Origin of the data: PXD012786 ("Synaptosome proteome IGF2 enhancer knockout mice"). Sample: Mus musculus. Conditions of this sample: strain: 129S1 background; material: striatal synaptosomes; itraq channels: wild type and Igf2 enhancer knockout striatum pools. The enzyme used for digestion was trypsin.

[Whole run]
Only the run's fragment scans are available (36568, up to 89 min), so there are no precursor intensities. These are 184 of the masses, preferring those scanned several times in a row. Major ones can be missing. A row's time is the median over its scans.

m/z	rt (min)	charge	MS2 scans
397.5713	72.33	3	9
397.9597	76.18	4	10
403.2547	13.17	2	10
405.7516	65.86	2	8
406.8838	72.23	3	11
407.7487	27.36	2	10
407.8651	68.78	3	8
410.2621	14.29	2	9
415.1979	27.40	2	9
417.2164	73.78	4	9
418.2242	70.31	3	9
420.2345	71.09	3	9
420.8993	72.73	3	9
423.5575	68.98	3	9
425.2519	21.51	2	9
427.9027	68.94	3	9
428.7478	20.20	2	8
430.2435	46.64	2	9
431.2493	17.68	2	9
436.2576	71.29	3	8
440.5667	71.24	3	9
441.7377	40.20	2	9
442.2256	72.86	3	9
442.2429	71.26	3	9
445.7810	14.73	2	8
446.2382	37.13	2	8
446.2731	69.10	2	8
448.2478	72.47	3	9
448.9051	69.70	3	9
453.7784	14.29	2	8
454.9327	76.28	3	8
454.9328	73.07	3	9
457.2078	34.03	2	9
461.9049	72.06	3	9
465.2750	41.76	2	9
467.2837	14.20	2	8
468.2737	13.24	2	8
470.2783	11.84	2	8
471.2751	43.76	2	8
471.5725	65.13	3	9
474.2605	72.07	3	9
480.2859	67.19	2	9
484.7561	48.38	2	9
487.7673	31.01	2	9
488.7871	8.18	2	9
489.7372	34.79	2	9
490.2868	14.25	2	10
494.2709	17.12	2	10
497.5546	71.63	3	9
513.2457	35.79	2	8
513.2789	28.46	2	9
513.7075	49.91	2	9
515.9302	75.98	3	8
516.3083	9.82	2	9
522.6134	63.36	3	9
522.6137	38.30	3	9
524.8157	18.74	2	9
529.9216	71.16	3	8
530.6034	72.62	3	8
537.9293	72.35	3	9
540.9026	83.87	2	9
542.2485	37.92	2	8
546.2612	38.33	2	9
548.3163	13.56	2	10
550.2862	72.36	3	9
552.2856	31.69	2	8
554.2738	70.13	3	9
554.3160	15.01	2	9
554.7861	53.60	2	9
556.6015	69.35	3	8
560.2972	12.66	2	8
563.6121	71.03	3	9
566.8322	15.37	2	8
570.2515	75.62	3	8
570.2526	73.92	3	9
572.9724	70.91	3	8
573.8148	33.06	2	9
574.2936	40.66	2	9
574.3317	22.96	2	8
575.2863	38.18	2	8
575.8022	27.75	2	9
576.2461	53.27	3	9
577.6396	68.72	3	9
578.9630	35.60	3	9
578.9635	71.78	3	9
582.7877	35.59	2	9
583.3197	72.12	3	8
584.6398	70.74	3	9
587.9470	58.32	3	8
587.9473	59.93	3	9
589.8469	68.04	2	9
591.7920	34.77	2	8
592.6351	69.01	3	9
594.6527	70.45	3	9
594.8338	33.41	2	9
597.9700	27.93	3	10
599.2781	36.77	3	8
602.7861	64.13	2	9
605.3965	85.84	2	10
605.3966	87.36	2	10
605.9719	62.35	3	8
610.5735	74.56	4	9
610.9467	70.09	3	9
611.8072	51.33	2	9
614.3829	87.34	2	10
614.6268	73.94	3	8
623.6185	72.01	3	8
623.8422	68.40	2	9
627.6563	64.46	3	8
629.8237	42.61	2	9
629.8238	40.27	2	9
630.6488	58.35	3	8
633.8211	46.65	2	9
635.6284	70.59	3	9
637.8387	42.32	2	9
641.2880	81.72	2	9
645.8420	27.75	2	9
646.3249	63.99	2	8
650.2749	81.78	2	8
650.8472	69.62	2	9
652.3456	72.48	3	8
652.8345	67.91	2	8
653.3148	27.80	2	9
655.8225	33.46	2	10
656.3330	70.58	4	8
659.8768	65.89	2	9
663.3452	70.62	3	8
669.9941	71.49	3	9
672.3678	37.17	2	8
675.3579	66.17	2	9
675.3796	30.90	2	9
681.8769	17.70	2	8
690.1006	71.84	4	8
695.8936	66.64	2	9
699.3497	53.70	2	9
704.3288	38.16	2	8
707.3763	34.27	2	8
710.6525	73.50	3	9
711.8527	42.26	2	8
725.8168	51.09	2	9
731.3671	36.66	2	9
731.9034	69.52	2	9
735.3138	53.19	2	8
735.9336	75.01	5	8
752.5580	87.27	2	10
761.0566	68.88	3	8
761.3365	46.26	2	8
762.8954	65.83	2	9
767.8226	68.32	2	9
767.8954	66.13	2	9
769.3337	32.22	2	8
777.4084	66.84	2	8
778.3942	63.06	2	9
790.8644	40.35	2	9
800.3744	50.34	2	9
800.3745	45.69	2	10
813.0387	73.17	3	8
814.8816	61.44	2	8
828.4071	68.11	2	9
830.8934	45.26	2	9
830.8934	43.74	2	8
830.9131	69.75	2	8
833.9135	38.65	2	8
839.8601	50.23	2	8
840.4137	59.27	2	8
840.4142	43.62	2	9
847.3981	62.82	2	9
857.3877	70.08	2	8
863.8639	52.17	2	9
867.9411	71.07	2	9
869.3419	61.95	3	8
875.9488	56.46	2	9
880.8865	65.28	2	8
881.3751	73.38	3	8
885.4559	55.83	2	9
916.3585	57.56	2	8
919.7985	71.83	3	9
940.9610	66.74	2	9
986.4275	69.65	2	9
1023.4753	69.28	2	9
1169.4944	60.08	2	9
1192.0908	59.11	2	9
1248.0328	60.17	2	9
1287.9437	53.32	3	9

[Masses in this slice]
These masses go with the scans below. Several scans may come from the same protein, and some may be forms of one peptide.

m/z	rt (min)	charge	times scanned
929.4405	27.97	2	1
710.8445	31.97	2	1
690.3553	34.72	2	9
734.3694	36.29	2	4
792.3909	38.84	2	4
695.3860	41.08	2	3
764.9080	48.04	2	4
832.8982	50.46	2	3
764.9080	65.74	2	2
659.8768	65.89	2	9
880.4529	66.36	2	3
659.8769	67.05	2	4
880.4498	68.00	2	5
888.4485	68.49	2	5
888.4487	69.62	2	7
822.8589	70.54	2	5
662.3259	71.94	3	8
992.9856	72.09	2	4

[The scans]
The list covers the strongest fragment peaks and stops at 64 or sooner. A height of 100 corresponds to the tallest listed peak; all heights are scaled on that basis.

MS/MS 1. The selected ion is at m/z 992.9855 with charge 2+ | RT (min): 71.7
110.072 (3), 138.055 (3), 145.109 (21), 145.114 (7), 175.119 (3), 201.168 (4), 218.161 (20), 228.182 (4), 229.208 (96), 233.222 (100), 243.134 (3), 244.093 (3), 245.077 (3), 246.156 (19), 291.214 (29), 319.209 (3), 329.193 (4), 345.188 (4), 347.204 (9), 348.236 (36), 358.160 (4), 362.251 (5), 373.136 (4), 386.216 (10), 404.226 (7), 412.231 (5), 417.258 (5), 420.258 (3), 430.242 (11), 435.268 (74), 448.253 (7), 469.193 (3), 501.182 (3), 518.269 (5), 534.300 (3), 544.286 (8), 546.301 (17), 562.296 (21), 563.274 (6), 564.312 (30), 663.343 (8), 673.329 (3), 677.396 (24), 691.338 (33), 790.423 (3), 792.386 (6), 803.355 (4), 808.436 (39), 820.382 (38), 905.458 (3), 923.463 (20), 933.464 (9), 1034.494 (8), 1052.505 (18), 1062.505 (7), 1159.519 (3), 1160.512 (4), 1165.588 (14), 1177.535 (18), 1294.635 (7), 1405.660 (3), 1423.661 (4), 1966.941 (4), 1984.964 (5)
Peaks accounted for: y1 +K[iTRAQ4plex] (291.214), y2 +G (348.236), y3 +S (435.268), y4 +E (564.312), y5 +L (677.396), y6 +M (808.436), y7 +D (923.463), y8 +E (1052.505), y9 +L (1165.588), y10 +E (1294.635), b1 +[iTRAQ4plex]-T (246.156), b2 +T (347.204), b3 +T (448.253), b4 +N (562.296), b5 +E (691.338), b6 +E (820.382), b7 +L (933.464), b8 +E (1062.505), b9 +D (1177.535), y3-H2O (417.258), y4-H2O (546.301), y6-H2O (790.423), y7-H2O (905.458), y8-H2O (1034.494), y11-H2O (1405.660), b2-H2O (329.193), b3-H2O (430.242), b4-H2O (544.286), b5-H2O (673.329), b6-NH3 (803.355), b9-H2O (1159.519), b9-NH3 (1160.512), a1 (218.161), a2 (319.209), a3 (420.258), a4 (534.300), a5 (663.343), a6 (792.386), precursor (1984.964), internal-EL (243.134), internal-NE (244.093), internal-ED (245.077), internal-LED (358.160), internal-NEE (373.136), intact tag (145.109)
Sequence: [iTRAQ4plex]-TTTNEELEDMLESGK[iTRAQ4plex]
Conf.: near certain, 99%

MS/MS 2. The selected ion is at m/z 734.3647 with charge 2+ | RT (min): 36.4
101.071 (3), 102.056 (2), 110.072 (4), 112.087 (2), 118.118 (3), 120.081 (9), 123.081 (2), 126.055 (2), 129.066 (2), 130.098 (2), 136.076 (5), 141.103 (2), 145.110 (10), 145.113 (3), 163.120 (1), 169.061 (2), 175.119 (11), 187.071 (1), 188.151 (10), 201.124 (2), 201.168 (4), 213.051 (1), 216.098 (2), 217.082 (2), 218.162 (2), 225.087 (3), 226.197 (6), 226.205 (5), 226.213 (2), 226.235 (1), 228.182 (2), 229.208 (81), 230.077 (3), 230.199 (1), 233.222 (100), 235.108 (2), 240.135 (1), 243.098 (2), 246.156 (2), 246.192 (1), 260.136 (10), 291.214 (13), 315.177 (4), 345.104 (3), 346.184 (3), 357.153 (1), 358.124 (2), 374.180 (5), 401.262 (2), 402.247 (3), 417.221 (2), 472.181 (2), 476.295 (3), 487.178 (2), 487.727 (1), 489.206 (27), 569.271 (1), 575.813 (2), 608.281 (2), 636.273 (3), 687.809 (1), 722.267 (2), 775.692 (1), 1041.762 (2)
Peaks accounted for: y1 +K[iTRAQ4plex] (291.214), y3 +GQ (476.295), b1 +[iTRAQ4plex]-D (260.136), b2 +N (374.180), b3 +D (489.206), b4 +F (636.273), y2-H2O (401.262), y2-NH3 (402.247), b2-NH3 (357.153), b3-NH3 (472.181), a2 (346.184), a4 (608.281), immonium Q (101.071), immonium E (102.056), immonium F (120.081), intact tag (145.110)
Sequence: [iTRAQ4plex]-DNDFINEGQK[iTRAQ4plex]
Conf.: toss-up, 50%
Runners-up: [iTRAQ4plex]-DNDFLNEGQK[iTRAQ4plex] - toss-up, 50%

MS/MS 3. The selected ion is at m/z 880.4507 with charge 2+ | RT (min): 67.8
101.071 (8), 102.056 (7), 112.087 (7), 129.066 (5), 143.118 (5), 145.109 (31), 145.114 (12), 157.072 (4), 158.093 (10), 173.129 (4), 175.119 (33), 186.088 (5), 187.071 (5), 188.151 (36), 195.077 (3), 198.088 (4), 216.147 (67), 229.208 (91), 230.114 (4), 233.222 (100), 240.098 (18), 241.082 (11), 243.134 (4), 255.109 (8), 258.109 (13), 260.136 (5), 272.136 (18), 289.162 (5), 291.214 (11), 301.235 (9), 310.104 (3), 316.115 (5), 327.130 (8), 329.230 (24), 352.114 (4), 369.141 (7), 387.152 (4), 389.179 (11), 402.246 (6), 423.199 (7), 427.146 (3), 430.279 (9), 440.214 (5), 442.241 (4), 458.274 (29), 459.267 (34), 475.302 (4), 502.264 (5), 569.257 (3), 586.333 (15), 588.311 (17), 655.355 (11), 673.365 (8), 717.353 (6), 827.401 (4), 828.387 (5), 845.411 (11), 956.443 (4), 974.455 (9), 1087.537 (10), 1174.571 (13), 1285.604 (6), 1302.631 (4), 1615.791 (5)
Peaks accounted for: y1 +R (175.119), y2 +N (289.162), y3 +L (402.246), y4 +G (459.267), y5 +E (588.311), y6 +E (717.353), y7 +Q (845.411), y8 +E (974.455), y9 +I (1087.537), y10 +S (1174.571), y11 +Q (1302.631), b1 +[iTRAQ4plex]-A (216.147), b2 +I (329.230), b3 +E (458.274), b4 +Q (586.333), b5 +S (673.365), y1-NH3 (158.093), y2-NH3 (272.136), y4-NH3 (442.241), y7-H2O (827.401), y7-NH3 (828.387), y8-H2O (956.443), y11-NH3 (1285.604), b5-H2O (655.355), a1 (188.151), a2 (301.235), a3 (430.279), internal-EG (187.071), internal-EQ-CO (230.114), internal-EQ-H2O (240.098), internal-IE (243.134), internal-EQ (258.109), internal-EEG (316.115), internal-EQE-H2O (369.141), internal-EQE (387.152), immonium Q (101.071), immonium E (102.056), immonium R-NH3 (112.087), intact tag (145.109)
Sequence: [iTRAQ4plex]-AIEQSIEQEEGLNR
Conf.: near certain, 99%

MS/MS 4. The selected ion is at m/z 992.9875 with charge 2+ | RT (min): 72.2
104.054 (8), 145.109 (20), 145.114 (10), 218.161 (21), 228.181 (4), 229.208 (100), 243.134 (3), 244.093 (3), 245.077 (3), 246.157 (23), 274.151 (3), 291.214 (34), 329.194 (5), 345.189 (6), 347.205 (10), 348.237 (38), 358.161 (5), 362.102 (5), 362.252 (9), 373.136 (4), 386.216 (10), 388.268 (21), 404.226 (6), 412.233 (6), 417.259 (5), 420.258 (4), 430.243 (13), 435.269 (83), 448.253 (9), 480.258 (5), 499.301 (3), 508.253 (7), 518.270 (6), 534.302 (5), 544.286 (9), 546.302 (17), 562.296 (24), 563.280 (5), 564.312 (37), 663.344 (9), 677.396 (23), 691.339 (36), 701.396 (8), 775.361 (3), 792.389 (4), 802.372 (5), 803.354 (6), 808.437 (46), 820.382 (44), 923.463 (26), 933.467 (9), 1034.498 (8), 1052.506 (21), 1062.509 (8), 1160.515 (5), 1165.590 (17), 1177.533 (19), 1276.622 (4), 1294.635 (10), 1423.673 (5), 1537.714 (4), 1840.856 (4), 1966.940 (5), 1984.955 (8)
Same precursor as scan 1 and at about the same time. Shared peaks include that scan's y3, y4, y5, y6, y7, y8, y9 and y10.
Peaks accounted for: y1 +K[iTRAQ4plex] (291.214), y2 +G (348.237), y3 +S (435.269), y4 +E (564.312), y5 +L (677.396), y6 +M (808.437), y7 +D (923.463), y8 +E (1052.506), y9 +L (1165.590), y10 +E (1294.635), y11 +E (1423.673), y12 +N (1537.714), b1 +[iTRAQ4plex]-T (246.157), b2 +T (347.205), b3 +T (448.253), b4 +N (562.296), b5 +E (691.339), b6 +E (820.382), b7 +L (933.467), b8 +E (1062.509), b9 +D (1177.533), y3-H2O (417.259), y4-H2O (546.302), y8-H2O (1034.498), y10-H2O (1276.622), b2-H2O (329.194), b3-H2O (430.243), b4-H2O (544.286), b6-H2O (802.372), b6-NH3 (803.354), b9-NH3 (1160.515), a1 (218.161), a3 (420.258), a4 (534.302), a5 (663.344), a6 (792.389), precursor (1984.955), internal-EL (243.134), internal-NE (244.093), internal-ED (245.077), internal-LED (358.161), internal-NEE (373.136), immonium M (104.054), intact tag (145.109)
Sequence: [iTRAQ4plex]-TTTNEELEDMLESGK[iTRAQ4plex]
Conf.: near certain, 99%

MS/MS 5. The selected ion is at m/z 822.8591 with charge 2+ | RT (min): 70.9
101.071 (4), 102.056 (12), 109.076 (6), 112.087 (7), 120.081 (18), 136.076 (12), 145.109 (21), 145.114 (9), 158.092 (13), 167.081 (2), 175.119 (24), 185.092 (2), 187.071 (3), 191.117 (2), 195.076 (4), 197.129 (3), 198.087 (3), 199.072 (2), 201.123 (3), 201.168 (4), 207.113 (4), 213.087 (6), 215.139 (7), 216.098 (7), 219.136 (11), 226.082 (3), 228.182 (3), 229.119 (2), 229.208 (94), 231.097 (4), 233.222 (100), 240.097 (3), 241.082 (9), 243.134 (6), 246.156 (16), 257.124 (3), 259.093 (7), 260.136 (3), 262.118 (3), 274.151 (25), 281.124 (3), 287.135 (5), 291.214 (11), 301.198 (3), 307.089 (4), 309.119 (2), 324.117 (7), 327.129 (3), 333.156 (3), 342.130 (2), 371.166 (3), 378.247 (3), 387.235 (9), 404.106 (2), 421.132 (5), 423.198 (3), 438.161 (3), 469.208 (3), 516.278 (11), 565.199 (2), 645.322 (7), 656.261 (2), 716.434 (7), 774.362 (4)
Peaks accounted for: y1 +R (175.119), y2 +C[Methylthio] (324.117), y3 +N (438.161), y5 +AF (656.261), b1 +[iTRAQ4plex]-E (274.151), b2 +L (387.235), b3 +E (516.278), b4 +E (645.322), b5 +E (774.362), y1-NH3 (158.092), y2-NH3 (307.089), y3-NH3 (421.132), a1 (246.156), internal-TNA (287.135), internal-NAF (333.156), immonium E (102.056), immonium R-NH3 (112.087), immonium F (120.081), intact tag (145.109)
Sequence: [iTRAQ4plex]-ELEEETNAFNC[Methylthio]R
Conf.: near certain, 99%

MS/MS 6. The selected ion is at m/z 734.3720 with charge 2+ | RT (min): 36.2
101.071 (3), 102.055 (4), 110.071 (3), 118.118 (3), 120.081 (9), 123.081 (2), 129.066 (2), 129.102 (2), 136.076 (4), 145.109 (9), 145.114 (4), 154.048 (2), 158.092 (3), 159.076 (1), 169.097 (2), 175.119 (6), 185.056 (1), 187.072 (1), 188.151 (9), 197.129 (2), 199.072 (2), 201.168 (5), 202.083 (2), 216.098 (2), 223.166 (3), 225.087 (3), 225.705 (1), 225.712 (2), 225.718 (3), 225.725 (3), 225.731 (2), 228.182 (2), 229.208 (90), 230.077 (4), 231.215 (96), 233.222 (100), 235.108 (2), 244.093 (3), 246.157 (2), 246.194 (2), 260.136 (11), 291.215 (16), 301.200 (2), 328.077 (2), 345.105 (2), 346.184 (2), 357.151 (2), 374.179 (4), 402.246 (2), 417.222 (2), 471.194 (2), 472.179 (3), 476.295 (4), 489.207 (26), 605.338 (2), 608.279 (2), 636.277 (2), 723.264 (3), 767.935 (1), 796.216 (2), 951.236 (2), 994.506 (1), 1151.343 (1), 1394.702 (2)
Peaks accounted for: y1 +K[iTRAQ4plex] (291.215), y3 +GQ (476.295), y4 +E (605.338), b1 +[iTRAQ4plex]-D (260.136), b2 +N (374.179), b3 +D (489.207), b4 +F (636.277), y2-NH3 (402.246), b2-NH3 (357.151), b3-H2O (471.194), b3-NH3 (472.179), a2 (346.184), a4 (608.279), immonium Q (101.071), immonium E (102.055), immonium F (120.081), intact tag (145.109)
Sequence: [iTRAQ4plex]-DNDFINEGQK[iTRAQ4plex]
Conf.: toss-up, 50%
Runners-up: [iTRAQ4plex]-DNDFLNEGQK[iTRAQ4plex] - toss-up, 50%

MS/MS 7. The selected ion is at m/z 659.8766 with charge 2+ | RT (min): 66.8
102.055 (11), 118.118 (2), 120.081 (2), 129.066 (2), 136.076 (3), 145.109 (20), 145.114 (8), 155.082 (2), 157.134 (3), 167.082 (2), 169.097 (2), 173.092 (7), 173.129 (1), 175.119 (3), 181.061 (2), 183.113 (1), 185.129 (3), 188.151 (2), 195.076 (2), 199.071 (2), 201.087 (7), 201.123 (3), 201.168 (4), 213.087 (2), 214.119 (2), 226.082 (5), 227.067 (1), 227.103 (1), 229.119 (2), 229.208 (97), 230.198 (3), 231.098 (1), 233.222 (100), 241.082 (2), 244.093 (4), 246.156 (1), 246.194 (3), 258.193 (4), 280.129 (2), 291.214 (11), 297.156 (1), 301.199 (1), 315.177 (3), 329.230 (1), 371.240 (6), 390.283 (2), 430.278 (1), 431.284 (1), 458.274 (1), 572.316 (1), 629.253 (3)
Peaks accounted for: y1 +K[iTRAQ4plex] (291.214), y2 +V (390.283), b1 +[iTRAQ4plex]-I (258.193), b2 +A (329.230), b3 +E (458.274), b4 +N (572.316), a1 (230.198), a3 (430.278), immonium E (102.055), intact tag (145.109)
Sequence: [iTRAQ4plex]-IAENVEEVK[iTRAQ4plex]
Conf.: very likely, 90%

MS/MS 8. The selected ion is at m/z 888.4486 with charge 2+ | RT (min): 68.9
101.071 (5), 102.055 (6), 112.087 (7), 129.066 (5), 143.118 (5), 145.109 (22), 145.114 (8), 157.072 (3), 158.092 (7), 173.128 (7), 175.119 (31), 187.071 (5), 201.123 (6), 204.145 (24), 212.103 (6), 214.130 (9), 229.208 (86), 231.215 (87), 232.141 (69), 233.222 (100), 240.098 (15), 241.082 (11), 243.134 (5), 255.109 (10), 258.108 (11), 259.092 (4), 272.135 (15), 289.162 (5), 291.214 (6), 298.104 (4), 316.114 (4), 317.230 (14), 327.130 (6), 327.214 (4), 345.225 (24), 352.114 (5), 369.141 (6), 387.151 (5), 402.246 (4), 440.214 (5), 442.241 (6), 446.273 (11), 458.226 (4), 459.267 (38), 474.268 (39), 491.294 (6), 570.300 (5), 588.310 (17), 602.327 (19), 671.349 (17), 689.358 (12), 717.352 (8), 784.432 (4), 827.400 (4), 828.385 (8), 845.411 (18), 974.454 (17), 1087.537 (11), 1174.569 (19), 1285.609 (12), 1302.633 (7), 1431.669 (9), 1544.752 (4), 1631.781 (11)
Peaks accounted for: y1 +R (175.119), y2 +N (289.162), y3 +L (402.246), y4 +G (459.267), y5 +E (588.310), y6 +E (717.352), y7 +Q (845.411), y8 +E (974.454), y9 +I (1087.537), y10 +S (1174.569), y11 +Q (1302.633), y12 +E (1431.669), y13 +I (1544.752), b1 +[iTRAQ4plex]-S (232.141), b2 +I (345.225), b3 +E (474.268), b4 +Q (602.327), b5 +S (689.358), y1-NH3 (158.092), y2-NH3 (272.135), y4-NH3 (442.241), y5-H2O (570.300), y7-H2O (827.400), y7-NH3 (828.385), y11-NH3 (1285.609), b2-H2O (327.214), b5-H2O (671.349), b6-H2O (784.432), a1 (204.145), a2 (317.230), a3 (446.273), internal-SI-CO (173.128), internal-EG (187.071), internal-SI (201.123), internal-EQ-H2O (240.098), internal-EE-H2O (241.082), internal-IE (243.134), internal-EQ (258.108), internal-EE (259.092), internal-EEG-H2O (298.104), internal-EEG (316.114), internal-EQE-H2O (369.141), internal-EQE (387.151), internal-IEQS (458.226), immonium Q (101.071), immonium E (102.055), immonium R-NH3 (112.087), intact tag (145.109)
Sequence: [iTRAQ4plex]-SIEQSIEQEEGLNR
Conf.: near certain, 99%

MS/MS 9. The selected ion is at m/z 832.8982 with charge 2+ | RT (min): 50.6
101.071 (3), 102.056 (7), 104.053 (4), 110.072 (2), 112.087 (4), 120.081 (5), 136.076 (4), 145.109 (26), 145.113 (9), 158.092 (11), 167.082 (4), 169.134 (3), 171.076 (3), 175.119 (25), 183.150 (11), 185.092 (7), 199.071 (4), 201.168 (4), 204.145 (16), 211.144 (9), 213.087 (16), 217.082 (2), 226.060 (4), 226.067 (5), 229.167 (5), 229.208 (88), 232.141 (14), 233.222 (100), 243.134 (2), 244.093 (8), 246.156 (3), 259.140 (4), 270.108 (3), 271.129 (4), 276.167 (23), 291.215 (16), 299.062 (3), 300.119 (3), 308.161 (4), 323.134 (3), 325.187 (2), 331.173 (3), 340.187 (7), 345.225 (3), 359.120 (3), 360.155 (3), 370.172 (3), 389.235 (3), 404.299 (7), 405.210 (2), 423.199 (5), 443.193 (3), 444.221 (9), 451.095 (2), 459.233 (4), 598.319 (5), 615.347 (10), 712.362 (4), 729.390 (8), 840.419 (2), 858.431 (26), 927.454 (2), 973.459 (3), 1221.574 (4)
Peaks accounted for: y1 +R (175.119), y2 +T (276.167), y3 +E (405.210), y5 +PL (615.347), y6 +N (729.390), y7 +E (858.431), y8 +N[Deamidated] (973.459), y10 +FT (1221.574), b1 +[iTRAQ4plex]-S (232.141), b3 +PD (444.221), y1-NH3 (158.092), y2-NH3 (259.140), y5-NH3 (598.319), y6-NH3 (712.362), y7-H2O (840.419), a1 (204.145), internal-NPL (325.187), internal-PLE (340.187), internal-N[Deamidated]EN (359.120), internal-PDF (360.155), immonium E (102.056), immonium R-NH3 (112.087), immonium F (120.081), intact tag (145.109)
Sequence: [iTRAQ4plex]-SPDFTN[Deamidated]ENPLETR
Conf.: near certain, 99%

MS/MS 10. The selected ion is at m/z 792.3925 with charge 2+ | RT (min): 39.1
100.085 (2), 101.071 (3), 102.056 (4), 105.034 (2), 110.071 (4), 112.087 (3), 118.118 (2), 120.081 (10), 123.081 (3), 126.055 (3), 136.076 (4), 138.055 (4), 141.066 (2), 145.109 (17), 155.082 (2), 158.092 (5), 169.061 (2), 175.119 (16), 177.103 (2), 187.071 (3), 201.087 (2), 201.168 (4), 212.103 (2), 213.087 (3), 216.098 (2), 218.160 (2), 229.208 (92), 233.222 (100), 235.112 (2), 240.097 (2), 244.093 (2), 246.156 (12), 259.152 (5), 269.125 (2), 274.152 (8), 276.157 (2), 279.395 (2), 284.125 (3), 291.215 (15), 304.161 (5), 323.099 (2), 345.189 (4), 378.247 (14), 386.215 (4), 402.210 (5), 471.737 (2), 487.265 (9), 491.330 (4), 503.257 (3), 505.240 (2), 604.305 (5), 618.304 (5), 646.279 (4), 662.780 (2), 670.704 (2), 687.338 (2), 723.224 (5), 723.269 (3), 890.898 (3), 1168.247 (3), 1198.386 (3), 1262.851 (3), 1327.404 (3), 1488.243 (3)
Peaks accounted for: y1 +K[iTRAQ4plex] (291.215), y2 +S (378.247), y3 +L (491.330), b1 +[iTRAQ4plex]-E (274.152), b2 +A (345.189), b3 +G (402.210), b5 +ED (646.279), a1 (246.156), immonium E (102.056), immonium F (120.081), intact tag (145.109)
Sequence: [iTRAQ4plex]-EAGEDNEGFLSK[iTRAQ4plex]
Conf.: near certain, 99%

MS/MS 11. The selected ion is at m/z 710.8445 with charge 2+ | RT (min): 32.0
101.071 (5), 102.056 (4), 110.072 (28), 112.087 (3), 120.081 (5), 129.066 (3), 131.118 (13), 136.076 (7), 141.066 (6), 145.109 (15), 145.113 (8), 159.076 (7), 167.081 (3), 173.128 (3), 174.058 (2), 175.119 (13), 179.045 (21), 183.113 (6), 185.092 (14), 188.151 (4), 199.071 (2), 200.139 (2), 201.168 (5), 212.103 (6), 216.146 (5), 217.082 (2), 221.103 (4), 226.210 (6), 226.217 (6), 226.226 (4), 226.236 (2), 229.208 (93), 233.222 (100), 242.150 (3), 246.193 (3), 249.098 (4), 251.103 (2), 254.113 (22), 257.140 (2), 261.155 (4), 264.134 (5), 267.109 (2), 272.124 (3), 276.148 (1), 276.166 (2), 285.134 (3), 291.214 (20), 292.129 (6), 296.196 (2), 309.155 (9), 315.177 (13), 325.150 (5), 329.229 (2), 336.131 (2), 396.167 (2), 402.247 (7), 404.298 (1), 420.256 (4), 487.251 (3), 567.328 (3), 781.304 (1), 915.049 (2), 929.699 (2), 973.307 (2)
Peaks accounted for: y1 +K[iTRAQ4plex] (291.214), y2 +E (420.256), y3 +F (567.328), b2 +[Acetyl]-AA (185.092), b3 +S (272.124), y2-H2O (402.247), b2-H2O (167.081), b3-H2O (254.113), b4-H2O (325.150), immonium E (102.056), immonium H (110.072), immonium F (120.081), intact tag (145.109)
Sequence: [Acetyl]-AASAASSEHFEK[iTRAQ4plex]
Conf.: very likely, 90%

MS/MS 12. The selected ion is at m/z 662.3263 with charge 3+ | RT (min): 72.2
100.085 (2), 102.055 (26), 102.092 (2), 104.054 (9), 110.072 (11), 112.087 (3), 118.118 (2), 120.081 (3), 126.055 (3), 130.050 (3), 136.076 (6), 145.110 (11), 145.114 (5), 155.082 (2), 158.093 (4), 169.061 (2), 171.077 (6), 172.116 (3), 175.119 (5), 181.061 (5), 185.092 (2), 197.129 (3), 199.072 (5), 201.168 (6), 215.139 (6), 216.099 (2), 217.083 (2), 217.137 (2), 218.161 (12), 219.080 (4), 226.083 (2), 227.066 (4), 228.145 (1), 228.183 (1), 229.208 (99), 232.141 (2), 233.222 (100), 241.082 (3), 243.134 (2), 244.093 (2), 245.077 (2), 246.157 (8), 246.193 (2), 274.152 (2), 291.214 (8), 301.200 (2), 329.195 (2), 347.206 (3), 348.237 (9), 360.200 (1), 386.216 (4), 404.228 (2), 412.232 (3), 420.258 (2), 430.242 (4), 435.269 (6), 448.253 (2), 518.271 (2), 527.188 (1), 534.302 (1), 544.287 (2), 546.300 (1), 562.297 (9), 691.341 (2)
The same neutral mass as scan 1, at another charge and at about the same time. Recurring here: scan 1's b1, b2, b3, b4, b5, y1, y2 and y3.
Peaks accounted for: y1 +K[iTRAQ4plex] (291.214), y2 +G (348.237), y3 +S (435.269), b1 +[iTRAQ4plex]-T (246.157), b2 +T (347.206), b3 +T (448.253), b4 +N (562.297), b5 +E (691.341), y4-H2O (546.300), b2-H2O (329.195), b3-H2O (430.242), b4-H2O (544.287), a1 (218.161), a3 (420.258), a4 (534.302), immonium E (102.055), immonium M (104.054), intact tag (145.110)
Sequence: [iTRAQ4plex]-TTTNEELEDMLESGK[iTRAQ4plex]
Conf.: near certain, 99%

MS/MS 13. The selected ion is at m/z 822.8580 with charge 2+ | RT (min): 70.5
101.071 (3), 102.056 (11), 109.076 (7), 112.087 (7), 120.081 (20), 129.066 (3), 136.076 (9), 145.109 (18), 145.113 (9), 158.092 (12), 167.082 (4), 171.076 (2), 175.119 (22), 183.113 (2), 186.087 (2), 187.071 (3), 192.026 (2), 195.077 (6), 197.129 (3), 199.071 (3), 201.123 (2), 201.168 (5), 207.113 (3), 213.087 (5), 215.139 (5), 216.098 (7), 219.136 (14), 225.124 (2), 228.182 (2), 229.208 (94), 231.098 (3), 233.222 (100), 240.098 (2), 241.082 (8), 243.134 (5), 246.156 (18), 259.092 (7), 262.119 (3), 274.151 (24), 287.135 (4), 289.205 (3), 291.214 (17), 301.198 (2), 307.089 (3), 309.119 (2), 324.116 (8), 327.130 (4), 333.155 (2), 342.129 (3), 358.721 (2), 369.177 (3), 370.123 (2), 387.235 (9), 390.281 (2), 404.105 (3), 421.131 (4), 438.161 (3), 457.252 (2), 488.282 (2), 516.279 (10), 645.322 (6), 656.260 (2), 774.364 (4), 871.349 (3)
Same precursor as scan 5 and at about the same time. The peaks in common include that scan's b2, b3, b4, b5, y1, y2, y3 and y5.
Peaks accounted for: y1 +R (175.119), y2 +C[Methylthio] (324.116), y3 +N (438.161), y5 +AF (656.260), y7 +TN (871.349), b1 +[iTRAQ4plex]-E (274.151), b2 +L (387.235), b3 +E (516.279), b4 +E (645.322), b5 +E (774.364), y1-NH3 (158.092), y2-NH3 (307.089), y3-NH3 (421.131), a1 (246.156), a3 (488.282), internal-TNA (287.135), internal-NAF (333.155), immonium E (102.056), immonium R-NH3 (112.087), immonium F (120.081), intact tag (145.109)
Sequence: [iTRAQ4plex]-ELEEETNAFNC[Methylthio]R
Conf.: near certain, 99%

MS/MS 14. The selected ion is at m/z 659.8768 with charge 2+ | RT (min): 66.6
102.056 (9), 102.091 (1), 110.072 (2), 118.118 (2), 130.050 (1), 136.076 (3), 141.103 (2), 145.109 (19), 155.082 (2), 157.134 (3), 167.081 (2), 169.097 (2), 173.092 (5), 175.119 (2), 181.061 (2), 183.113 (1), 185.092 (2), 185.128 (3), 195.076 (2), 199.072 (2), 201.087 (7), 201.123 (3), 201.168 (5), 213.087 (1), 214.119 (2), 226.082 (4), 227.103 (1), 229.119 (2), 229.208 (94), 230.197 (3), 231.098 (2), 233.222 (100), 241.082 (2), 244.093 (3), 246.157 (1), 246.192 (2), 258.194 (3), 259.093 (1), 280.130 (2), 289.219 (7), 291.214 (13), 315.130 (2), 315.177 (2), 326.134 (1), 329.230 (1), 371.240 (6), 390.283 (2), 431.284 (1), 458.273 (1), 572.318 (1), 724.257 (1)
Same precursor as scan 7 and at about the same time. Shared peaks include that scan's b1, b2, b3, b4, y1 and y2.
Peaks accounted for: y1 +K[iTRAQ4plex] (291.214), y2 +V (390.283), b1 +[iTRAQ4plex]-I (258.194), b2 +A (329.230), b3 +E (458.273), b4 +N (572.318), a1 (230.197), immonium E (102.056), intact tag (145.109)
Sequence: [iTRAQ4plex]-IAENVEEVK[iTRAQ4plex]
Conf.: very likely, 90%

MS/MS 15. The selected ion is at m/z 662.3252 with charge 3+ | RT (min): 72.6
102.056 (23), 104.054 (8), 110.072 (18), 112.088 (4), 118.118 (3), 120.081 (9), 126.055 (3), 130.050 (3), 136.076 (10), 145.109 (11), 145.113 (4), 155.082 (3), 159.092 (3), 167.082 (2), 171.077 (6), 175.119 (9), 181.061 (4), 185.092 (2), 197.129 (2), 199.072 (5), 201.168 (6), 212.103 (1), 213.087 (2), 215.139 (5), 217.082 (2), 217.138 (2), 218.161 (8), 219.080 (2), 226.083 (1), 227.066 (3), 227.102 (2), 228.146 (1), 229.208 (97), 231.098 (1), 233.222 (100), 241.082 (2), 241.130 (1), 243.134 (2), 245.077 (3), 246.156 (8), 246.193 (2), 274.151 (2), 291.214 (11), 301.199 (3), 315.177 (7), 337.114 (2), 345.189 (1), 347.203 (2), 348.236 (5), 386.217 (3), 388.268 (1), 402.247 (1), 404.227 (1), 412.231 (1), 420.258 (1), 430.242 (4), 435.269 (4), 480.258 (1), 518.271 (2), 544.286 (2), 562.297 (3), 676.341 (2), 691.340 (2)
The same neutral mass as scan 1, at another charge. The peaks in common include scan 1's b1, b2, b4, b5, y1, y2 and y3.
Peaks accounted for: y1 +K[iTRAQ4plex] (291.214), y2 +G (348.236), y3 +S (435.269), b1 +[iTRAQ4plex]-T (246.156), b2 +T (347.203), b4 +TN (562.297), b5 +E (691.340), y4-NH3²⁺ (274.151), b3-H2O (430.242), b4-H2O (544.286), a1 (218.161), a3 (420.258), immonium E (102.056), immonium M (104.054), intact tag (145.109)
Sequence: [iTRAQ4plex]-TTTNEELEDMLESGK[iTRAQ4plex]
Conf.: very likely, 90%

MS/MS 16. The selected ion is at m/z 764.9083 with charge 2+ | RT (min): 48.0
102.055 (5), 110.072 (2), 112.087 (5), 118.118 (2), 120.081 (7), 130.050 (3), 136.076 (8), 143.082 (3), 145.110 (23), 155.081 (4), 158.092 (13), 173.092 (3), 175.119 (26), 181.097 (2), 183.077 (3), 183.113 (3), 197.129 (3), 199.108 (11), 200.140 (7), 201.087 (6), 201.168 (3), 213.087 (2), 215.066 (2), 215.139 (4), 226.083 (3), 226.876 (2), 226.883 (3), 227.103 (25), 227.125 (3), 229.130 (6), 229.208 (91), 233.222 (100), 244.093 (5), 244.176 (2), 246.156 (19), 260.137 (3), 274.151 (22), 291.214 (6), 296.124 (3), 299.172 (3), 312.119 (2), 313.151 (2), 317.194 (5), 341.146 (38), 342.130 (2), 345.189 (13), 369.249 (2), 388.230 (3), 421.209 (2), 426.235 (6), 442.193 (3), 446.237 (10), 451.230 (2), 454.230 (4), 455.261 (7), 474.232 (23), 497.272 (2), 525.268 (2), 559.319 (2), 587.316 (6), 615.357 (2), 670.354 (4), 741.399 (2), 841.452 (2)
Peaks accounted for: y1 +R (175.119), y2 +A (246.156), y3 +A (317.194), y4 +A (388.230), y6 +NI (615.357), y8 +PE (841.452), b1 +[iTRAQ4plex]-E (274.151), b2 +A (345.189), b3 +E (474.232), b4 +L (587.316), y1-NH3 (158.092), y2-NH3 (229.130), b5-H2O (670.354), a3 (446.237), a4 (559.319), internal-NIA (299.172), internal-PEN (341.146), internal-TPEN (442.193), internal-PENI (454.230), internal-PENIA (525.268), immonium E (102.055), immonium R-NH3 (112.087), intact tag (145.110)
Sequence: [iTRAQ4plex]-EAELTPENIAAAR
Conf.: near certain, 99%

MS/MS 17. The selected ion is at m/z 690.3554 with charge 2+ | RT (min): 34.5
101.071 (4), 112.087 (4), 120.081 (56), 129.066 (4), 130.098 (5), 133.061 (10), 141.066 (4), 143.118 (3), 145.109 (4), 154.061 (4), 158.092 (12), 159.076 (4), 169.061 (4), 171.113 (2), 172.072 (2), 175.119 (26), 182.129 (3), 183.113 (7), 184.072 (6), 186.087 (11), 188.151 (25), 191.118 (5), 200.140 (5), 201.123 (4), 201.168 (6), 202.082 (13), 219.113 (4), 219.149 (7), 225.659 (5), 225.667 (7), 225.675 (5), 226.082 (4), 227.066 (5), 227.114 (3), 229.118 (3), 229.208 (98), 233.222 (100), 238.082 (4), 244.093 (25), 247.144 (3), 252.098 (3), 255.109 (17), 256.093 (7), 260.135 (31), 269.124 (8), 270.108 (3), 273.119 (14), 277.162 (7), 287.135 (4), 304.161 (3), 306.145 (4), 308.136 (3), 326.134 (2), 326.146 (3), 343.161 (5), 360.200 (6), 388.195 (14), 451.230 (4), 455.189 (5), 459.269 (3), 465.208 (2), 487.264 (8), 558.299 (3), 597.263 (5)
Peaks accounted for: y1 +R (175.119), y2 +E (304.161), b1 +[iTRAQ4plex]-D (260.135), b2 +Q (388.195), b3 +V (487.264), b4 +A (558.299), y1-NH3 (158.092), y2-NH3 (287.135), a2 (360.200), a3 (459.269), internal-ANS-H2O (255.109), internal-ANS (273.119), internal-SAF (306.145), immonium Q (101.071), immonium R-NH3 (112.087), immonium F (120.081), intact tag (145.109)
Sequence: [iTRAQ4plex]-DQVANSAFVER
Conf.: near certain, 99%

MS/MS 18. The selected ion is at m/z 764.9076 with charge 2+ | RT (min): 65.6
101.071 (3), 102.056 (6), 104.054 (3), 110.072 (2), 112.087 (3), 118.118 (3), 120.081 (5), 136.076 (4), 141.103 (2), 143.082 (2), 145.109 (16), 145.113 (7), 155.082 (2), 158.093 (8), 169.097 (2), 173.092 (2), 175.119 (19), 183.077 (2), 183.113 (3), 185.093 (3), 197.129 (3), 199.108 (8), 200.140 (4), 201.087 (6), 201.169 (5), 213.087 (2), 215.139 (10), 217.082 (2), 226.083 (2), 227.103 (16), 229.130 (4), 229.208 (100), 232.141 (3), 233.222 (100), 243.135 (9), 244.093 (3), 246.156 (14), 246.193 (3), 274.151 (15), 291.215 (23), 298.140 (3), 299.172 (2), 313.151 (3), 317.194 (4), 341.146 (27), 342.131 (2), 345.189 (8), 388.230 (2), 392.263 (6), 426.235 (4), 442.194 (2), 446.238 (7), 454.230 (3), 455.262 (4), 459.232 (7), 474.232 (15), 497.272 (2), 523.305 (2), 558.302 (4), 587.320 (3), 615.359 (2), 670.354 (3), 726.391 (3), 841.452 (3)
Same precursor as scan 16, but 18 min later. Recurring here: that scan's b3, b4, y1, y2, y3, y4, y6 and y8.
Peaks accounted for: y1 +R (175.119), y2 +A (246.156), y3 +A (317.194), y4 +A (388.230), y6 +NI (615.359), y8 +PE (841.452), b1 +[iTRAQ4plex]-E (274.151), b2 +A (345.189), b3 +E (474.232), b4 +L (587.320), y1-NH3 (158.093), y2-NH3 (229.130), y7-H2O (726.391), b5-H2O (670.354), a3 (446.238), immonium E (102.056), immonium R-NH3 (112.087), intact tag (145.109)
Sequence: [iTRAQ4plex]-EAELTPENIAAAR
Conf.: near certain, 99%

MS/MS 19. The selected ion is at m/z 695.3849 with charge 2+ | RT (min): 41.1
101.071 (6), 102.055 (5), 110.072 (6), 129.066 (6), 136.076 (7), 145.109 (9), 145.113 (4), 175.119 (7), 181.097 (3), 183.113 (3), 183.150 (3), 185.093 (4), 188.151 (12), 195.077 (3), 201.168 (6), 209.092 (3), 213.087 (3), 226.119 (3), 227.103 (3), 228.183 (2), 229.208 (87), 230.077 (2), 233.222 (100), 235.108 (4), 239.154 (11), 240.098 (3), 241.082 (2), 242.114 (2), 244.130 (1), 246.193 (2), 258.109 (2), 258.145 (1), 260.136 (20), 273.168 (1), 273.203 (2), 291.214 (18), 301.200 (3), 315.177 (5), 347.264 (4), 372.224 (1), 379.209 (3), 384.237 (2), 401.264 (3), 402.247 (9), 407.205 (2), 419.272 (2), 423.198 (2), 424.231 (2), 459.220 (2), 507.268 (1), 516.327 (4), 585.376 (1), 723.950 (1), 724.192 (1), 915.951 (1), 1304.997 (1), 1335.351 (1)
Peaks accounted for: y1 +K[iTRAQ4plex] (291.214), y2 +Q (419.272), y3 +P (516.327), b1 +[iTRAQ4plex]-D (260.136), b2 +F (407.205), y1-H2O (273.203), y2-H2O (401.264), y2-NH3 (402.247), a2 (379.209), a3 (507.268), immonium Q (101.071), immonium E (102.055), intact tag (145.109)
Sequence: [iTRAQ4plex]-DFQEPLPQK[iTRAQ4plex]
Conf.: very likely, 90%

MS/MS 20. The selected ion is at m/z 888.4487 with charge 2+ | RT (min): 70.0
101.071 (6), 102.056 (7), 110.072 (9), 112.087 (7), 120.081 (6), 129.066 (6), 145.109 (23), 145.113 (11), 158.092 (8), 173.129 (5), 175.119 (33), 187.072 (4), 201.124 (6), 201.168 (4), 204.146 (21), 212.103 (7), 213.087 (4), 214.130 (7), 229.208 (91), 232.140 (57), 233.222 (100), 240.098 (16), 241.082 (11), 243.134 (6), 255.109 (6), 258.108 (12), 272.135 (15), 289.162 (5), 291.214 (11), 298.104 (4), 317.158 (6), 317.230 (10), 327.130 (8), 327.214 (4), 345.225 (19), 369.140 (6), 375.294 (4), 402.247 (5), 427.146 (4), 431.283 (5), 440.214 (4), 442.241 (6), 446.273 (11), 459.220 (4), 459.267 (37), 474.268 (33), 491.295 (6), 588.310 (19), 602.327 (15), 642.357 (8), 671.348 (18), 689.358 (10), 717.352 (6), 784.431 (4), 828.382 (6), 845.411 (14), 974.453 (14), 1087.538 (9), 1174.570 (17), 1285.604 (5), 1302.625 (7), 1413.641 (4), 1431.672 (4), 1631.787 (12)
The same precursor as scan 8. Shared peaks include that scan's y5, y6, y7, y8, y9, y10, y11 and y12.
Peaks accounted for: y1 +R (175.119), y2 +N (289.162), y3 +L (402.247), y4 +G (459.267), y5 +E (588.310), y6 +E (717.352), y7 +Q (845.411), y8 +E (974.453), y9 +I (1087.538), y10 +S (1174.570), y11 +Q (1302.625), y12 +E (1431.672), b1 +[iTRAQ4plex]-S (232.140), b2 +I (345.225), b3 +E (474.268), b4 +Q (602.327), b5 +S (689.358), y1-NH3 (158.092), y2-NH3 (272.135), y4-NH3 (442.241), y7-NH3 (828.382), y11-NH3 (1285.604), b2-H2O (327.214), b5-H2O (671.348), b6-H2O (784.431), a1 (204.146), a2 (317.230), a3 (446.273), internal-SI-CO (173.129), internal-EG (187.072), internal-SI (201.124), internal-EQ-H2O (240.098), internal-IE (243.134), internal-EQ (258.108), immonium Q (101.071), immonium E (102.056), immonium R-NH3 (112.087), intact tag (145.109)
Sequence: [iTRAQ4plex]-SIEQSIEQEEGLNR
Conf.: near certain, 99%

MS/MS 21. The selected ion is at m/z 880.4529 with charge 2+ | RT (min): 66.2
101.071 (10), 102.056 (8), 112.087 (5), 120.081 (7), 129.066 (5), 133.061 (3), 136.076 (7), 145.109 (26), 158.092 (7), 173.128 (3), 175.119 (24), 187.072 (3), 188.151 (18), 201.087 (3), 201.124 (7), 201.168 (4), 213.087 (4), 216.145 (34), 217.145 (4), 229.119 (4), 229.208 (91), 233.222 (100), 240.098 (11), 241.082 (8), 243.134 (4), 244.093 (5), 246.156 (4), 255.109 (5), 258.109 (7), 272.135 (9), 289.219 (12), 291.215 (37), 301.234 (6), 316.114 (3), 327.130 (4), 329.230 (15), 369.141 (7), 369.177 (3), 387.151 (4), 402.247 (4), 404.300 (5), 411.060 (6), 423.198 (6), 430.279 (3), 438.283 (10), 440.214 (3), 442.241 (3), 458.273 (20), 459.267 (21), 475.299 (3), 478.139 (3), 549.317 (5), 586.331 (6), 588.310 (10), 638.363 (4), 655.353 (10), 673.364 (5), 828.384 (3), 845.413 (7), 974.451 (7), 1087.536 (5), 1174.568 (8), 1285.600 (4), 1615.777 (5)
The same precursor as scan 3, but 2 min earlier. The peaks in common include scan 3's y1, y3, y4, y5, y7, y8, y9 and y10.
Peaks accounted for: y1 +R (175.119), y3 +LN (402.247), y4 +G (459.267), y5 +E (588.310), y7 +QE (845.413), y8 +E (974.451), y9 +I (1087.536), y10 +S (1174.568), b1 +[iTRAQ4plex]-A (216.145), b2 +I (329.230), b3 +E (458.273), b4 +Q (586.331), b5 +S (673.364), y1-NH3 (158.092), y2-NH3 (272.135), y4-NH3 (442.241), y7-NH3 (828.384), y11-NH3 (1285.600), b5-H2O (655.353), a1 (188.151), a2 (301.234), a3 (430.279), internal-EEG (316.114), internal-EQE-H2O (369.141), internal-EQE (387.151), immonium Q (101.071), immonium E (102.056), immonium R-NH3 (112.087), intact tag (145.109)
Sequence: [iTRAQ4plex]-AIEQSIEQEEGLNR
Conf.: near certain, 99%

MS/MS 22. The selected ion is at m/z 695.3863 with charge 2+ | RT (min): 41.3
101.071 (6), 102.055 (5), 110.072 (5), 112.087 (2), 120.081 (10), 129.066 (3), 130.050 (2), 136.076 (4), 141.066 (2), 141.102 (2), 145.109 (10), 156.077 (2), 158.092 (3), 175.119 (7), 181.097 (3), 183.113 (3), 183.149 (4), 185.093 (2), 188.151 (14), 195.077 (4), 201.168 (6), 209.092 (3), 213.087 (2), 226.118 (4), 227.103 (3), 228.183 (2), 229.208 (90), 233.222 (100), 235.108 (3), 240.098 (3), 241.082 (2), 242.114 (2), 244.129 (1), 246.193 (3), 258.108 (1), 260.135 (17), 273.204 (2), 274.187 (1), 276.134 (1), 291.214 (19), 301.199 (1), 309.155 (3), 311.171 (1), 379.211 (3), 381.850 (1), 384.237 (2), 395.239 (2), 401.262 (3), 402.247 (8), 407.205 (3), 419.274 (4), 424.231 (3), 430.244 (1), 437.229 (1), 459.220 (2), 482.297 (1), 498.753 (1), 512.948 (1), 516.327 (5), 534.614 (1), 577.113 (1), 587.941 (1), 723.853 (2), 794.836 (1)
The same precursor as scan 19 and at about the same time. The peaks in common include that scan's b1, b2, y1, y2 and y3.
Peaks accounted for: y1 +K[iTRAQ4plex] (291.214), y2 +Q (419.274), y3 +P (516.327), b1 +[iTRAQ4plex]-D (260.135), b2 +F (407.205), y1-H2O (273.204), y1-NH3 (274.187), y2-H2O (401.262), y2-NH3 (402.247), a2 (379.211), immonium Q (101.071), immonium E (102.055), immonium F (120.081), intact tag (145.109)
Sequence: [iTRAQ4plex]-DFQEPLPQK[iTRAQ4plex]
Conf.: very likely, 95%

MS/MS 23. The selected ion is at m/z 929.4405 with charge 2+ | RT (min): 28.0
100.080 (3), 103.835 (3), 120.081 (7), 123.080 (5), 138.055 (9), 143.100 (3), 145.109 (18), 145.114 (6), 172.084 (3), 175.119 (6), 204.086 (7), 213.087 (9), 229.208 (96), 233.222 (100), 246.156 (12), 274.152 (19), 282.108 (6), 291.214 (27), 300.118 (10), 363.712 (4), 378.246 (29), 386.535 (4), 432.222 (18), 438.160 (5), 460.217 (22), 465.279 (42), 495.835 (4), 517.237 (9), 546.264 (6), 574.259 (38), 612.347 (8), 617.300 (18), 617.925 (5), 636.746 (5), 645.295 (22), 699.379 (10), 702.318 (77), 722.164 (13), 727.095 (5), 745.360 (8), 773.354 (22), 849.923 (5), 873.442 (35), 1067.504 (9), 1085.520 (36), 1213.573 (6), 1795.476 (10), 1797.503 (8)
Peaks accounted for: y1 +K[iTRAQ4plex] (291.214), y2 +S (378.246), y3 +S (465.279), y4 +F (612.347), y5 +S (699.379), y7 +SS (873.442), y9 +PD (1085.520), y11 +GA (1213.573), b1 +[iTRAQ4plex]-E (274.152), b3 +GE (460.217), b4 +G (517.237), b5 +G (574.259), b6 +A (645.295), b7 +G (702.318), b8 +A (773.354), y9-H2O (1067.504), a1 (246.156), a3 (432.222), a5 (546.264), a6 (617.300), a8 (745.360), internal-PD (213.087), internal-PDS-H2O (282.108), internal-PDS (300.118), immonium F (120.081), intact tag (145.109)
Sequence: [iTRAQ4plex]-EGEGGAGAPDSSSFSSK[iTRAQ4plex]
Conf.: near certain, 99%

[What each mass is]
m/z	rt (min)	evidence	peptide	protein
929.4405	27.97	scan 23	[iTRAQ4plex]-EGEGGAGAPDSSSFSSK[iTRAQ4plex]	Map1a
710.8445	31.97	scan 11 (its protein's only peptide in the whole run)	[Acetyl]-AASAASSEHFEK[iTRAQ4plex]	Vti1b (rests on one peptide)
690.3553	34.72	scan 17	[iTRAQ4plex]-DQVANSAFVER	Hsp90aa1
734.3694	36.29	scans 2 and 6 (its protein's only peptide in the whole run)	[iTRAQ4plex]-DNDFINEGQK[iTRAQ4plex] (I or L uncertain)	Pip4k2a (or a close relative) (rests on one peptide)
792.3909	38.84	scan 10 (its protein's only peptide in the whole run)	[iTRAQ4plex]-EAGEDNEGFLSK[iTRAQ4plex]	Dnaja3 (rests on one peptide)
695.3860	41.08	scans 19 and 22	[iTRAQ4plex]-DFQEPLPQK[iTRAQ4plex]	Map1a
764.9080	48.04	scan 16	[iTRAQ4plex]-EAELTPENIAAAR	Map1a
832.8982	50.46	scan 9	[iTRAQ4plex]-SPDFTN[Deamidated]ENPLETR	Atp1a1
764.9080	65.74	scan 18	[iTRAQ4plex]-EAELTPENIAAAR	Map1a
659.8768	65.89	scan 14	[iTRAQ4plex]-IAENVEEVK[iTRAQ4plex]	Stx1a
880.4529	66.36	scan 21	[iTRAQ4plex]-AIEQSIEQEEGLNR	Stx1b
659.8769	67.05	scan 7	[iTRAQ4plex]-IAENVEEVK[iTRAQ4plex]	Stx1a
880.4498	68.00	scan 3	[iTRAQ4plex]-AIEQSIEQEEGLNR	Stx1b
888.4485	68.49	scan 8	[iTRAQ4plex]-SIEQSIEQEEGLNR	Stx1a
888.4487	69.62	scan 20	[iTRAQ4plex]-SIEQSIEQEEGLNR	Stx1a
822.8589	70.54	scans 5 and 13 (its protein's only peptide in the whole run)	[iTRAQ4plex]-ELEEETNAFNC[Methylthio]R	Septin8 (rests on one peptide)
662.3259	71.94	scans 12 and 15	[iTRAQ4plex]-TTTNEELEDMLESGK[iTRAQ4plex]	Stx1b
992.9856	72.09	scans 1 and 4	[iTRAQ4plex]-TTTNEELEDMLESGK[iTRAQ4plex]	Stx1b

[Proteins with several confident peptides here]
- Scans 1, 3, 4, 12, 15 and 21: 2 peptides of Syntaxin-1B (Stx1b, P61264). These scans cover residues 94-107 and 158-172 of its 288 residues.
- Scans 7, 8, 14 and 20: 2 peptides of Syntaxin-1A (Stx1a, O35526). These scans cover residues 47-55 and 95-108 of its 288 residues.
- Scans 16, 18, 19, 22 and 23: 3 peptides of Microtubule-associated protein 1A (Map1a, Q9QYR6). These scans cover residues 629-641, 1728-1736 and 1888-1904 of its 2776 residues.